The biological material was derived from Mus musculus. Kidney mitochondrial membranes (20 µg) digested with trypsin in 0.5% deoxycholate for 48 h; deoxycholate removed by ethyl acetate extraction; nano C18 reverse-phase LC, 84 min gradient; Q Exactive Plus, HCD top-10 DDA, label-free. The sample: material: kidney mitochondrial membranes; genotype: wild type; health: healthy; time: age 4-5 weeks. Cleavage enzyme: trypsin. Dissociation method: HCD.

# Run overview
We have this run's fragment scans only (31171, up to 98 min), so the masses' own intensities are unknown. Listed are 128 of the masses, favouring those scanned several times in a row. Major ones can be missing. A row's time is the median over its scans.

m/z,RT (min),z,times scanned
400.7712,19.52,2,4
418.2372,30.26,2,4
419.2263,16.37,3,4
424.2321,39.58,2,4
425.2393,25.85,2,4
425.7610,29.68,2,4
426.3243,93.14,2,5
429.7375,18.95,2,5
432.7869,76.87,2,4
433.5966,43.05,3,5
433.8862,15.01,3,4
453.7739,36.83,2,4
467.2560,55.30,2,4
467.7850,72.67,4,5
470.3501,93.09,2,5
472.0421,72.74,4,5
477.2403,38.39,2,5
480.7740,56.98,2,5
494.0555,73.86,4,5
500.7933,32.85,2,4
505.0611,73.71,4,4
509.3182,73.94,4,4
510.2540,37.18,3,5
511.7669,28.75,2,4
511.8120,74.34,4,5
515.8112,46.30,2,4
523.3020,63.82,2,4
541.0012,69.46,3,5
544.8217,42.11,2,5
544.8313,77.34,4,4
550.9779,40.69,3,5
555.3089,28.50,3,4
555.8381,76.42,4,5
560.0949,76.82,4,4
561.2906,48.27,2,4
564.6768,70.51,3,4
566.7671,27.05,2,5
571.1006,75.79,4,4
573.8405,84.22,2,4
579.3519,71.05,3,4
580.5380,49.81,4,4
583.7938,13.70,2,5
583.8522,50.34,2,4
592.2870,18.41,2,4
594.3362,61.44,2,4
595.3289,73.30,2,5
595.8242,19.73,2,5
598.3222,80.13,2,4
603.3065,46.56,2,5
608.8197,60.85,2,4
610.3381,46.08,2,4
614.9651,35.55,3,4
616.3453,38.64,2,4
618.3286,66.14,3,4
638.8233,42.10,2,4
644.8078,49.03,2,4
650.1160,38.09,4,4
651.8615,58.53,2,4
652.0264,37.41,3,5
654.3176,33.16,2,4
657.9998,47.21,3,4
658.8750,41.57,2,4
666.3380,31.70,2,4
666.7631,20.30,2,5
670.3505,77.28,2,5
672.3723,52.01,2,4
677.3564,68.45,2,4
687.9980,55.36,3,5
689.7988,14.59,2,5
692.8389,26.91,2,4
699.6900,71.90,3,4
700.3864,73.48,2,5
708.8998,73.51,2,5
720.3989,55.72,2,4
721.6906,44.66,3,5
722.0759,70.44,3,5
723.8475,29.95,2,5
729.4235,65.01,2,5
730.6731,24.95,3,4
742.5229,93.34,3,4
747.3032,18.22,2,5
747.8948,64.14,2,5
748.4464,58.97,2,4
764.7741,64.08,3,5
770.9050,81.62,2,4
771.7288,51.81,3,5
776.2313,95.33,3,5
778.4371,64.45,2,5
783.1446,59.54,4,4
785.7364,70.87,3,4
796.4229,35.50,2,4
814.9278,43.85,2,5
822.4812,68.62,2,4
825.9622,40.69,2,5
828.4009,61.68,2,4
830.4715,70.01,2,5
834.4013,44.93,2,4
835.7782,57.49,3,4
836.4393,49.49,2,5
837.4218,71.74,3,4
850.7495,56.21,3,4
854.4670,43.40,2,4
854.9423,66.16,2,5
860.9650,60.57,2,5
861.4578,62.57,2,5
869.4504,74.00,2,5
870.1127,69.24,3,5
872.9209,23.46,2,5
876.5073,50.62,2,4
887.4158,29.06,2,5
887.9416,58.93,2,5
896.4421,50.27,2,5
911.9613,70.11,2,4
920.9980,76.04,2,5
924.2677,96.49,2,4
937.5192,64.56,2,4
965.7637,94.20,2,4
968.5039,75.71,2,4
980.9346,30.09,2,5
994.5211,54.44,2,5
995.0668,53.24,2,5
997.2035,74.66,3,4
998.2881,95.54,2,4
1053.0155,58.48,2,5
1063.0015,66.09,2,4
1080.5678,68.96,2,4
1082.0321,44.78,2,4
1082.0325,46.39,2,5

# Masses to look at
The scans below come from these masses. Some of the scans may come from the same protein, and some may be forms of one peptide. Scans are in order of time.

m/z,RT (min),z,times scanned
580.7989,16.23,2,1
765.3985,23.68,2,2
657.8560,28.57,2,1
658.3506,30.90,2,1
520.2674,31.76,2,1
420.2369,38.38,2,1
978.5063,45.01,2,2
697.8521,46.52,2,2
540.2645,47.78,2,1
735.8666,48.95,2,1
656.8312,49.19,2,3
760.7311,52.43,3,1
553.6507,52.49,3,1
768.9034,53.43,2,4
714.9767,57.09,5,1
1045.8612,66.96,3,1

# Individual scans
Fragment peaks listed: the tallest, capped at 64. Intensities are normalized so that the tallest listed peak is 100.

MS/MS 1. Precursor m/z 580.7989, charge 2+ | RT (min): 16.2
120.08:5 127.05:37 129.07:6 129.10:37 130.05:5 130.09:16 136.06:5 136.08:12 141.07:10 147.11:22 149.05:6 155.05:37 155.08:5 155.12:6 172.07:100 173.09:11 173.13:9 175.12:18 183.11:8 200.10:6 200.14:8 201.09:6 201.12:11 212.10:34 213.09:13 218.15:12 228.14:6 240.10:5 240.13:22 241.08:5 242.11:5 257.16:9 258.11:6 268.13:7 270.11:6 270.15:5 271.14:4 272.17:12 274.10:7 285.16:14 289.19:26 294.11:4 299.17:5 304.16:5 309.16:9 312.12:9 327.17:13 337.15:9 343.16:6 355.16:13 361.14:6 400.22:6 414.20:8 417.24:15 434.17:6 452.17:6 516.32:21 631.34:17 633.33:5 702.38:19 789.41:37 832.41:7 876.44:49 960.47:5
Candidate: GNLSSADVQAAK
Conf.: almost certain
Assigned peaks: 172.07 is b2; 876.44 is y9; 129.10 is y1-18; 789.41 is y8; 155.05 is b2-17; 289.19 is y3; 147.11 is y1; 516.32 is y5; 702.38 is y7; 631.34 is y6; 130.09 is y1-17; 417.24 is y4; 285.16 is b3; 355.16 is b4-17; 218.15 is y2; 201.12 is y2-17; 257.16 is a3; 414.20 is internal-ADVQ; 200.14 is y2-18; 274.10 is internal-SAD; 268.13 is b3-17; 200.10 is internal-QA; 400.22 is y4-17; 343.16 is internal-DVQ; 228.14 is internal-NL; 361.14 is internal-SSAD; 299.17 is internal-VQA; 271.14 is internal-QAA

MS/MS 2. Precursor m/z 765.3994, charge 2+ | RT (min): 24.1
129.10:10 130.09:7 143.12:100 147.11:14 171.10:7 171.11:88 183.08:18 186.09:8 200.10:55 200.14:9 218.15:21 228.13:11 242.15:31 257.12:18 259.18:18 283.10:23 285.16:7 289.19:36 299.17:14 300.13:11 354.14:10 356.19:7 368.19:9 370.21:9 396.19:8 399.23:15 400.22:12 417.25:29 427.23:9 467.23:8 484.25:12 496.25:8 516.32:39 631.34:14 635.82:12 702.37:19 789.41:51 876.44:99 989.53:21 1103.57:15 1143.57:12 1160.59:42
Compared with scan 1, the neutral mass is about 369.20 Da heavier. The peaks in common include that scan's y2, y3, y4, y5, y6, y7, y8 and y9.
Candidate: AVAQGNLSSADVQAAK
Conf.: almost certain
Assigned peaks: 143.12 is a2; 876.44 is y9; 171.11 is b2; 200.10 is internal-AQ; 789.41 is y8; 1160.59 is y12; 516.32 is y5; 289.19 is y3; 242.15 is b3; 417.25 is y4; 989.53 is y10; 218.15 is y2; 702.37 is y7; 257.12 is internal-AQG; 1103.57 is y11; 399.23 is y4-18; 147.11 is y1; 299.17 is internal-VAQ; 631.34 is y6; 400.22 is y4-17; 635.82 is y13-18^2; 1143.57 is y12-17; 228.13 is internal-NL; 300.13 is internal-QGN; 129.10 is y1-18; 370.21 is b4; 200.14 is y2-18; 427.23 is b5; 186.09 is internal-QG; 285.16 is internal-GNL; 130.09 is y1-17; 356.19 is internal-VAQG

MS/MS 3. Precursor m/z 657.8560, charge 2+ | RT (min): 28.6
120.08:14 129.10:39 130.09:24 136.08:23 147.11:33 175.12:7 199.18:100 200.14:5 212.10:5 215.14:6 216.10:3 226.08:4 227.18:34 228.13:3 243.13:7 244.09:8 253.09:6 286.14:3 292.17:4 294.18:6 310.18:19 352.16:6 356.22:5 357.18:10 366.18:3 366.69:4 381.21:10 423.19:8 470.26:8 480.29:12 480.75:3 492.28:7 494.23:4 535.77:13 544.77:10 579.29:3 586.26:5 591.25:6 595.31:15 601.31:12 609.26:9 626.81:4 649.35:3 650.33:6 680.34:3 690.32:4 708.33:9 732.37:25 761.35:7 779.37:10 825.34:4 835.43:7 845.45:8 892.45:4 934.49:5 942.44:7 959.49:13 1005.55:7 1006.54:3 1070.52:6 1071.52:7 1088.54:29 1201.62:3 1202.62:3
Candidate: IIENLHDVAYK
Conf.: almost certain
Assigned peaks: 199.18 is a2; 129.10 is y1-18; 227.18 is b2; 147.11 is y1; 1088.54 is y9; 732.37 is y6; 130.09 is y1-17; 136.08 is immonium Y; 310.18 is y2; 595.31 is y5; 535.77 is y9-18^2; 959.49 is y8; 480.29 is y4; 601.31 is y10^2; 544.77 is y9^2; 381.21 is y3; 357.18 is internal-IEN; 845.45 is y7; 470.26 is b4; 244.09 is internal-EN; 243.13 is internal-IE; 1071.52 is y9-18+i; 835.43 is b7; 253.09 is internal-HD; 1070.52 is y9-18; 352.16 is internal-HDV; 215.14 is internal-IE-28; 200.14 is internal-NL-28; 934.49 is b8; 356.22 is b3; 226.08 is internal-EN-18; 494.23 is internal-ENLH; 292.17 is y2-18; 366.69 is y6^2; 286.14 is internal-DVA; 1202.62 is y10+i; 228.13 is internal-NL; 1201.62 is y10; 366.18 is internal-LHD; 216.10 is internal-EN-28

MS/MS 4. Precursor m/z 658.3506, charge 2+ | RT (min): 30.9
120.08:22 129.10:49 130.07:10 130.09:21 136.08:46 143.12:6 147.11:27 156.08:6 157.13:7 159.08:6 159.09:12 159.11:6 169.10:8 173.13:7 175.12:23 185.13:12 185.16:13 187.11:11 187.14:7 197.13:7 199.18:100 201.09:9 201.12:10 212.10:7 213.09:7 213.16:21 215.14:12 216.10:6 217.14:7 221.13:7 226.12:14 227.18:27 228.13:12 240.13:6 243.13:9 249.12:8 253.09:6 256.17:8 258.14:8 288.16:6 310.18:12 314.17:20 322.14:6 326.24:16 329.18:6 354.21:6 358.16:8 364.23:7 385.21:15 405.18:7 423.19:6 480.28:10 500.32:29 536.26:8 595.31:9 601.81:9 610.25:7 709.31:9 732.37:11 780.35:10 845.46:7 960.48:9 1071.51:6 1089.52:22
Against scan 3, the neutral mass is about 0.99 Da heavier. Shared peaks include that scan's b2, y1, y2, y4, y5, y6 and y7. Shifted by that mass, divided by the ion's charge: scan 3's y8 to 960.48, y9 to 1089.52, y10^2 to 601.81.
Candidate: IIEN(+0.98)LHDVAYK
Conf.: almost certain
Assigned peaks: 199.18 is a2; 129.10 is y1-18; 136.08 is immonium Y; 227.18 is b2; 147.11 is y1; 1089.52 is y9; 130.09 is y1-17; 310.18 is y2; 732.37 is y6; 480.28 is y4; 595.31 is y5; 601.81 is y10^2; 960.48 is y8; 536.26 is y9-18^2; 358.16 is internal-IEN(+0.98); 845.46 is y7; 1071.51 is y9-18

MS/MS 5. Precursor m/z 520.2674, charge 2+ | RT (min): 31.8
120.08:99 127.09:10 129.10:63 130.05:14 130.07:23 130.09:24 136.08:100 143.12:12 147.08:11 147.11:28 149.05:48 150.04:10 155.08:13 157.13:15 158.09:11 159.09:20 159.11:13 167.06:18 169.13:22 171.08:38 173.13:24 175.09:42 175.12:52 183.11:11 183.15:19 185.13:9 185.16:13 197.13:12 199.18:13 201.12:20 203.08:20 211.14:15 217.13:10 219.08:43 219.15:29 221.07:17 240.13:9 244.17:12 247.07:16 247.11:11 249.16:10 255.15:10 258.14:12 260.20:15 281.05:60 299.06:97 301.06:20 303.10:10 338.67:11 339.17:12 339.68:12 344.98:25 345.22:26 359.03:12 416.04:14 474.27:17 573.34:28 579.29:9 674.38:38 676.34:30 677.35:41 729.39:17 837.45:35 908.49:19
Candidate: MAYTVEGIR
Conf.: almost certain
Assigned peaks: 136.08 is immonium Y; 175.12 is y1; 175.09 is a2; 674.38 is y6; 837.45 is y7; 573.34 is y5; 345.22 is y3; 203.08 is b2; 908.49 is y8; 474.27 is y4; 158.09 is y1-17

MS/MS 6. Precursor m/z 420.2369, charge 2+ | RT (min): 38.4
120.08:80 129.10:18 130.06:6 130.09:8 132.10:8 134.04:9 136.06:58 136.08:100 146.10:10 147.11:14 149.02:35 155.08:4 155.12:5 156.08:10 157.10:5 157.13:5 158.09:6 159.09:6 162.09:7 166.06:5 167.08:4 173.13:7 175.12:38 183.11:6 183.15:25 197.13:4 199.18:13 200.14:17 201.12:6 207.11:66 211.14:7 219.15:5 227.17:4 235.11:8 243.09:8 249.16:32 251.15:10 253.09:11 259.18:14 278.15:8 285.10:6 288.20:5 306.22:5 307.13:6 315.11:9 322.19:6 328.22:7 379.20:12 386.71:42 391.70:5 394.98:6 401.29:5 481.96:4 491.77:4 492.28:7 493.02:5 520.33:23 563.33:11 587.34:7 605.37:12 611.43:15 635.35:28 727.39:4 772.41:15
Candidate: SFLLTMK
Conf.: highly likely
Assigned peaks: 120.08 is immonium F; 207.11 is a2; 129.10 is y1-18; 147.11 is y1; 379.20 is y3; 605.37 is y5; 278.15 is y2; 130.09 is y1-17; 235.11 is b2; 328.22 is internal-LLT; 492.28 is y4

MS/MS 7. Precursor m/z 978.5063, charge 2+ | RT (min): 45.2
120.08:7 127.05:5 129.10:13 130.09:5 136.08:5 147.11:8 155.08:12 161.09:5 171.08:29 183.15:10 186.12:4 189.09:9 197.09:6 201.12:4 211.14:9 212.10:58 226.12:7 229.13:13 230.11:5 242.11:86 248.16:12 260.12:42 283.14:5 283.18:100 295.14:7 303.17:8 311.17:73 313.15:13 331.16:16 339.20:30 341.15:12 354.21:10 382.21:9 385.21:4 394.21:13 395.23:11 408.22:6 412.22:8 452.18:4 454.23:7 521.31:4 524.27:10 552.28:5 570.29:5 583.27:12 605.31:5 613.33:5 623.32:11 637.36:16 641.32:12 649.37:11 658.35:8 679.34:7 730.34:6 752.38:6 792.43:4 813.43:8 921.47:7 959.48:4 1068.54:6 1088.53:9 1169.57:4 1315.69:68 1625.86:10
Candidate: TSAAPGGVPLQPQDLEFTK
Conf.: almost certain
Assigned peaks: 242.11 is b3-18; 311.17 is internal-PGGV; 1315.69 is y11; 212.10 is internal-PGG; 260.12 is b3; 339.20 is internal-PLQ; 171.08 is b2-18; 331.16 is b4; 637.36 is y5; 313.15 is b4-18; 129.10 is y1-18; 248.16 is y2; 155.08 is internal-PG; 583.27 is internal-PQDLE; 341.15 is internal-PQD; 641.32 is b8; 395.23 is y3; 623.32 is b8-18; 1625.86 is y15; 183.15 is internal-PL-28; 1088.53 is y9-17; 211.14 is internal-PL; 189.09 is b2; 147.11 is y1; 658.35 is y11^2; 813.43 is y15^2; 303.17 is a4; 454.23 is internal-PQDL; 120.08 is immonium F; 226.12 is internal-QP; 408.22 is internal-PGGVP; 752.38 is y6; 730.34 is internal-PQDLEF; 283.14 is internal-APGG; 130.09 is y1-17; 613.33 is a8; 161.09 is a2; 230.11 is internal-SAA; 959.48 is y8-18; 521.31 is internal-PGGVPL

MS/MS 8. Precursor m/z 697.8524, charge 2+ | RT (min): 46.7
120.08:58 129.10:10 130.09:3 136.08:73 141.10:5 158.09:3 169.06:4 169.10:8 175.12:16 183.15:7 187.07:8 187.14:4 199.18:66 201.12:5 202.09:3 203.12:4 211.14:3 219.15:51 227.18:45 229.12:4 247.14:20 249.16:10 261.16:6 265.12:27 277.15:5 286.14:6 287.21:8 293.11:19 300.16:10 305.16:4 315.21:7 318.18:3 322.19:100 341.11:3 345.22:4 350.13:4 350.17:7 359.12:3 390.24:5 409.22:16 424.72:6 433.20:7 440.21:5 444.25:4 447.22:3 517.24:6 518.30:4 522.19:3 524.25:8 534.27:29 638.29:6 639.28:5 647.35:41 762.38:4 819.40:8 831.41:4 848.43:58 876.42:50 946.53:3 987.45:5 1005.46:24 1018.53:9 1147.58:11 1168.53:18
Candidate: LLYEGGDIPDFR
Conf.: almost certain
Assigned peaks: 322.19 is y2; 136.08 is immonium Y; 199.18 is a2; 120.08 is immonium F; 876.42 is y8; 227.18 is b2; 647.35 is y5; 534.27 is y4; 265.12 is internal-YE-28; 1005.46 is y9; 293.11 is internal-YE; 1168.53 is y10; 175.12 is y1; 249.16 is internal-LY-28; 187.07 is internal-EG; 819.40 is y7; 183.15 is internal-IP-28; 517.24 is y4-17; 286.14 is internal-GDI; 390.24 is b3; 277.15 is internal-LY; 201.12 is internal-DI-28; 987.45 is y9-18; 762.38 is y6; 350.13 is internal-YEG; 305.16 is y2-17; 169.06 is internal-EG-18; 229.12 is internal-DI; 211.14 is internal-IP; 158.09 is y1-17; 359.12 is internal-EGGD

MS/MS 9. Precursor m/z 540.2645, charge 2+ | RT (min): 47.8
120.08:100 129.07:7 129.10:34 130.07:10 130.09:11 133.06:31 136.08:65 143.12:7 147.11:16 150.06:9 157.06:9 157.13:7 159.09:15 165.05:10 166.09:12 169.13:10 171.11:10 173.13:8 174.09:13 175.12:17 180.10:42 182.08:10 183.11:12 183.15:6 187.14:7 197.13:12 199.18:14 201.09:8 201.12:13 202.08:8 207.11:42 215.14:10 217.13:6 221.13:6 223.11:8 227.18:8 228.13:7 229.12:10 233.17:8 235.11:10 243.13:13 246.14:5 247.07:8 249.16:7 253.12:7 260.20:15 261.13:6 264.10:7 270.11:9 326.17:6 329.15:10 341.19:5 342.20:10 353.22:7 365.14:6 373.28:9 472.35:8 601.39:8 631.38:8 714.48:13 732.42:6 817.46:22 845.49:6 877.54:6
Candidate: unidentified

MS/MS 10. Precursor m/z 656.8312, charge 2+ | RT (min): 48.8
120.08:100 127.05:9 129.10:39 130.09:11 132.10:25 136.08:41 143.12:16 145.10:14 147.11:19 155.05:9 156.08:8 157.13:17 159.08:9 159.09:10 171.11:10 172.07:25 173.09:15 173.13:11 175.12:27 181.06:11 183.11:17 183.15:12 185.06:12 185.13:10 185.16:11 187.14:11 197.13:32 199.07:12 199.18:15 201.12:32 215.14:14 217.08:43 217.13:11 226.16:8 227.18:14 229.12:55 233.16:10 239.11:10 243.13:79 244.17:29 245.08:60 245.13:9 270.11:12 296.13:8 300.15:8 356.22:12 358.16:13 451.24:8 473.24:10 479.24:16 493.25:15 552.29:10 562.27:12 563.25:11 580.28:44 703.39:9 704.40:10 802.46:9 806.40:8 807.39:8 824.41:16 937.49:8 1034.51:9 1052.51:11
Candidate: GNLGHTPFLDEL
Conf.: almost certain
Assigned peaks: 120.08 is immonium F; 243.13 is y2-18; 580.28 is b6; 132.10 is y1; 172.07 is b2; 824.41 is b8; 479.24 is b5; 358.16 is y3-18; 562.27 is b6-18; 1052.51 is b10; 563.25 is b6-17; 473.24 is internal-PFLD; 552.29 is a6; 155.05 is b2-17; 1034.51 is b10-18; 451.24 is a5; 807.39 is b8-17; 937.49 is b9; 806.40 is b8-18

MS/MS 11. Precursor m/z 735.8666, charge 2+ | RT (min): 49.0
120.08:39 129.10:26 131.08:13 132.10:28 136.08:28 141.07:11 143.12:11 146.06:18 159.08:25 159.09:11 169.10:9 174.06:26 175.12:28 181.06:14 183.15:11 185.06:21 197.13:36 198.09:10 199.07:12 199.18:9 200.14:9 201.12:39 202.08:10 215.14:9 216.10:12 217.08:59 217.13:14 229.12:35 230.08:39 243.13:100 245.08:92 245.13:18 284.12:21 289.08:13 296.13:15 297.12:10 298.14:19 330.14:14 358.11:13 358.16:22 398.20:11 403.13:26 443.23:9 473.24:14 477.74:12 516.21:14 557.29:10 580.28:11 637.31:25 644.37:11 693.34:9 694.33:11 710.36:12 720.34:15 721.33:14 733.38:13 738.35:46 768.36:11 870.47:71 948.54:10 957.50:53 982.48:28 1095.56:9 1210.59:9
Against scan 10, this peptide measures about 158.07 Da heavier. Recurring here: scan 10's y1. Moved by the same mass: that scan's b2 to 330.14 (b4 here), b5 to 637.31 (b7 here), b6 to 738.35 (b8 here), b8 to 982.48 (b10 here), b9 to 1095.56 (b11 here).
Candidate: ASGNLGHTPFLDEL
Conf.: almost certain
Assigned peaks: 243.13 is y2-18; 738.35 is b8; 120.08 is immonium F; 132.10 is y1; 982.48 is b10; 637.31 is b7; 159.08 is b2; 358.16 is y3-18; 296.13 is internal-GHT; 720.34 is b8-18; 473.24 is internal-PFLD; 330.14 is b4; 721.33 is b8-17; 131.08 is a2; 733.38 is y6; 216.10 is b3; 710.36 is a8; 141.07 is b2-18; 198.09 is b3-18; 1210.59 is b12; 443.23 is b5; 1095.56 is b11

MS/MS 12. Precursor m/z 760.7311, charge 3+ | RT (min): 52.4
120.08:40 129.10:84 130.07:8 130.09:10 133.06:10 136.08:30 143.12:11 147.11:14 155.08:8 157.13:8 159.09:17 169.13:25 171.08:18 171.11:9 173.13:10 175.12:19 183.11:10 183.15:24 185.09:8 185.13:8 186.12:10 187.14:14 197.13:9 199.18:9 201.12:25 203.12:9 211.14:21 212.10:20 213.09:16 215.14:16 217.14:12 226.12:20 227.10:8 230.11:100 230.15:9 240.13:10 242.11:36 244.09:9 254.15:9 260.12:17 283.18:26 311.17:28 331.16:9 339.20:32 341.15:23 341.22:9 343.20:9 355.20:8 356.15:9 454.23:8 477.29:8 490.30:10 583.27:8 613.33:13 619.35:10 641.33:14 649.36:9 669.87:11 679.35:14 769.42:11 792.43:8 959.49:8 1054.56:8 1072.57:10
Compared with scan 7, the neutral mass is about 324.17 Da heavier. Shared peaks include scan 7's b3, b4 and b8.
Candidate: TSAAPGGVPLQPQDLEFTKLPN
Conf.: highly likely
Assigned peaks: 230.11 is y2; 120.08 is immonium F; 242.11 is b3-18; 339.20 is internal-PLQ; 311.17 is internal-PGGV; 341.15 is internal-PQD; 226.12 is internal-APG; 212.10 is y2-18; 171.08 is b2-18; 260.12 is b3; 213.09 is y2-17; 641.33 is b8; 679.35 is internal-PLQPQD; 613.33 is a8; 490.30 is internal-FTKL; 240.13 is internal-AAP; 133.06 is y1; 254.15 is internal-GVP; 331.16 is b4; 343.20 is y3; 454.23 is internal-PQDL

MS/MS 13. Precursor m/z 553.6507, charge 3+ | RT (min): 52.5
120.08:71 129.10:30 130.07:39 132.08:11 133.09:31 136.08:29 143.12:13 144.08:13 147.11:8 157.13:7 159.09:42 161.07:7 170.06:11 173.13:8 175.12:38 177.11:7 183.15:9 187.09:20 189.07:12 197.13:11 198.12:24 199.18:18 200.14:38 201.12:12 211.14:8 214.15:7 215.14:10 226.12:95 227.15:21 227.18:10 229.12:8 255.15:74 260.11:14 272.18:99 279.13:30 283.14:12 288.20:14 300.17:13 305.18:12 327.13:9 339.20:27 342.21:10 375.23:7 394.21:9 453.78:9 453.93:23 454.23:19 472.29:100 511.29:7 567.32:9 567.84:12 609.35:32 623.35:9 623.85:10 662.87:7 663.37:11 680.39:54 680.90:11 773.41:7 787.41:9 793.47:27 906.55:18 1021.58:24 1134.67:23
Candidate: WLPQIDLLAHPSIR
Conf.: almost certain
Assigned peaks: 472.29 is y4; 272.18 is a2; 680.39 is y6; 159.09 is immonium W; 175.12 is y1; 609.35 is y5; 793.47 is y7; 339.20 is internal-LPQ; 1021.58 is y9; 453.93 is y12^3; 1134.67 is y10; 454.23 is internal-PQID; 906.55 is y8; 288.20 is y2; 300.17 is b2; 567.84 is y10^2; 305.18 is y5^2; 342.21 is internal-IDL; 623.85 is y11-17^2+i; 453.78 is y8^2; 623.35 is y11-17^2; 567.32 is internal-PQIDL; 511.29 is y9^2; 375.23 is y3

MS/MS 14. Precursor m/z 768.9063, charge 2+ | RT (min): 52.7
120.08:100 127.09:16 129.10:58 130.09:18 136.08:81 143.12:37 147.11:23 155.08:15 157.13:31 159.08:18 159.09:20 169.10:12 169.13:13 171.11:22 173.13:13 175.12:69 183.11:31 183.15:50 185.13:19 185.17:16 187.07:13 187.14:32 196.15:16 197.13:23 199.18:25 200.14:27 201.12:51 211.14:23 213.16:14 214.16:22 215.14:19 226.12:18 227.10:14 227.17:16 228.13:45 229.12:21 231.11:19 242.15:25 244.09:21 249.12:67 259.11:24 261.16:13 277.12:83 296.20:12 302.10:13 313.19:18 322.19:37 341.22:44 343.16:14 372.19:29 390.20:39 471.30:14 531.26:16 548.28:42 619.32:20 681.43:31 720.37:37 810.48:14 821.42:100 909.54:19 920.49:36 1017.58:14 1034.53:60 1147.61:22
Candidate: EFLLNVTTAPEFR
Conf.: almost certain
Assigned peaks: 120.08 is immonium F; 821.42 is y7; 277.12 is b2; 175.12 is y1; 249.12 is a2; 1034.53 is y9; 201.12 is internal-VT; 228.13 is internal-LN; 341.22 is internal-LLN; 548.28 is y4; 390.20 is b3; 720.37 is y6; 322.19 is y2; 920.49 is y8; 183.11 is internal-VT-18; 372.19 is b3-18; 200.14 is internal-LN-28; 199.18 is internal-LL-28; 259.11 is b2-18; 1147.61 is y10; 619.32 is y5; 531.26 is y4-17; 227.17 is internal-LL; 227.10 is internal-PE; 173.13 is internal-VT-28; 261.16 is internal-FL; 169.10 is internal-AP

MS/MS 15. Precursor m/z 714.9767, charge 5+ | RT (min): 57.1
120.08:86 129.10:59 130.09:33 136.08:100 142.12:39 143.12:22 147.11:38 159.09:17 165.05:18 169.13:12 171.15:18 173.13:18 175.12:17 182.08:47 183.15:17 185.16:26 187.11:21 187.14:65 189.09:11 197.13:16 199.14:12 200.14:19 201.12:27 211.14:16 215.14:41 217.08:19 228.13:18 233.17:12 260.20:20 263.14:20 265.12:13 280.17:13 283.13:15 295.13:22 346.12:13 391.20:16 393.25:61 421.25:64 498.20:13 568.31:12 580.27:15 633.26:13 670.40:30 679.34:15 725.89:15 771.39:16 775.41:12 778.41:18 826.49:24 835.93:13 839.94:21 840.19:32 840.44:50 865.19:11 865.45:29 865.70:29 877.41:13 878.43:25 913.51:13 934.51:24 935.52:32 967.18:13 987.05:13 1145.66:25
Candidate: ITSEELHYFVQNHFTSARMALVGLGVSHSVLK
Conf.: about even
Assigned peaks: 136.08 is immonium Y; 120.08 is immonium F; 187.14 is a2; 129.10 is y1-18; 215.14 is b2; 147.11 is y1; 130.09 is y1-17; 670.40 is y6; 826.49 is y8; 260.20 is y2; 228.13 is internal-GLG; 197.13 is b2-18; 346.12 is internal-SEE; 913.51 is y18^2; 987.05 is y19^2

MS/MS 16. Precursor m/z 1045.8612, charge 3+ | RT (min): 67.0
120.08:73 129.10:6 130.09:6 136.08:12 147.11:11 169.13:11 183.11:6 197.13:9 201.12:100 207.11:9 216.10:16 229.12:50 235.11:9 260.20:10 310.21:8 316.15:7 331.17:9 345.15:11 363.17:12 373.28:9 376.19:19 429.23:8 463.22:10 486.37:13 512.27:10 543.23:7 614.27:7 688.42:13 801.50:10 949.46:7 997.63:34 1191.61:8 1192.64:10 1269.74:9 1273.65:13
Candidate: DIFSQYGNTVQEHFAEGSQPVLSDLLLK
Conf.: highly likely
Assigned peaks: 201.12 is a2; 120.08 is immonium F; 229.12 is b2; 997.63 is y9; 376.19 is b3; 216.10 is internal-SQ; 688.42 is y6; 486.37 is y4; 136.08 is immonium Y; 363.17 is internal-FSQ; 147.11 is y1; 345.15 is internal-FSQ-18; 169.13 is internal-PV-28; 512.27 is internal-PVLSD; 260.20 is y2; 463.22 is b4; 207.11 is internal-FS-28; 197.13 is internal-PV; 373.28 is y3; 235.11 is internal-FS; 1269.74 is y12; 1191.61 is y22^2; 310.21 is internal-PVL; 429.23 is internal-LSDL; 316.15 is internal-LSD; 129.10 is y1-18; 130.09 is y1-17

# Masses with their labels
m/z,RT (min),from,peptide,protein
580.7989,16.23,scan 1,GNLSSADVQAAK,Uqcrc2
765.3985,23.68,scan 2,AVAQGNLSSADVQAAK,Uqcrc2
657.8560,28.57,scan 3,IIENLHDVAYK,Uqcrc2
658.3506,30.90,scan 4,IIEN(+0.98)LHDVAYK,Uqcrc2
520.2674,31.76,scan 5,MAYTVEGIR,Uqcrc2
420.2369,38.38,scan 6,SFLLTMK,Ugt3a1
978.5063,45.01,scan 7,TSAAPGGVPLQPQDLEFTK,Uqcrc2
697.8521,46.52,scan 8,LLYEGGDIPDFR,Ugt3a1
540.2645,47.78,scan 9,no label,-
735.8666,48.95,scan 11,ASGNLGHTPFLDEL,Uqcrc2
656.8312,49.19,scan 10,GNLGHTPFLDEL,Uqcrc2
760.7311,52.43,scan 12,TSAAPGGVPLQPQDLEFTKLPN,Uqcrc2
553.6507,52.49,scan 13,WLPQIDLLAHPSIR,Ugt3a1
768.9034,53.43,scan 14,EFLLNVTTAPEFR,Uqcrc2
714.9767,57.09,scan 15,ITSEELHYFVQNHFTSARMALVGLGVSHSVLK (uncertain),"Uqcrc2, if the peptide is right"
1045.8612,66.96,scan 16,DIFSQYGNTVQEHFAEGSQPVLSDLLLK,Ugt3a1

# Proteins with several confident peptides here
- Scans 1, 2, 3, 4, 5, 7, 10, 11, 12 and 14: 9 peptides of Cytochrome b-c1 complex subunit 2, mitochondrial (Uqcrc2, Q9DB77). These scans cover residues 24-45, 119-127, 135-147, 173-183, 360-375 and 440-453 of its 453 residues. Scan 15 may belong here too.
- Scans 6, 8, 13 and 16: 4 peptides of UDP-glucuronosyltransferase 3A1 (Ugt3a1, Q3UP75). These scans cover residues 56-67, 216-243, 351-364 and 419-425 of its 523 residues.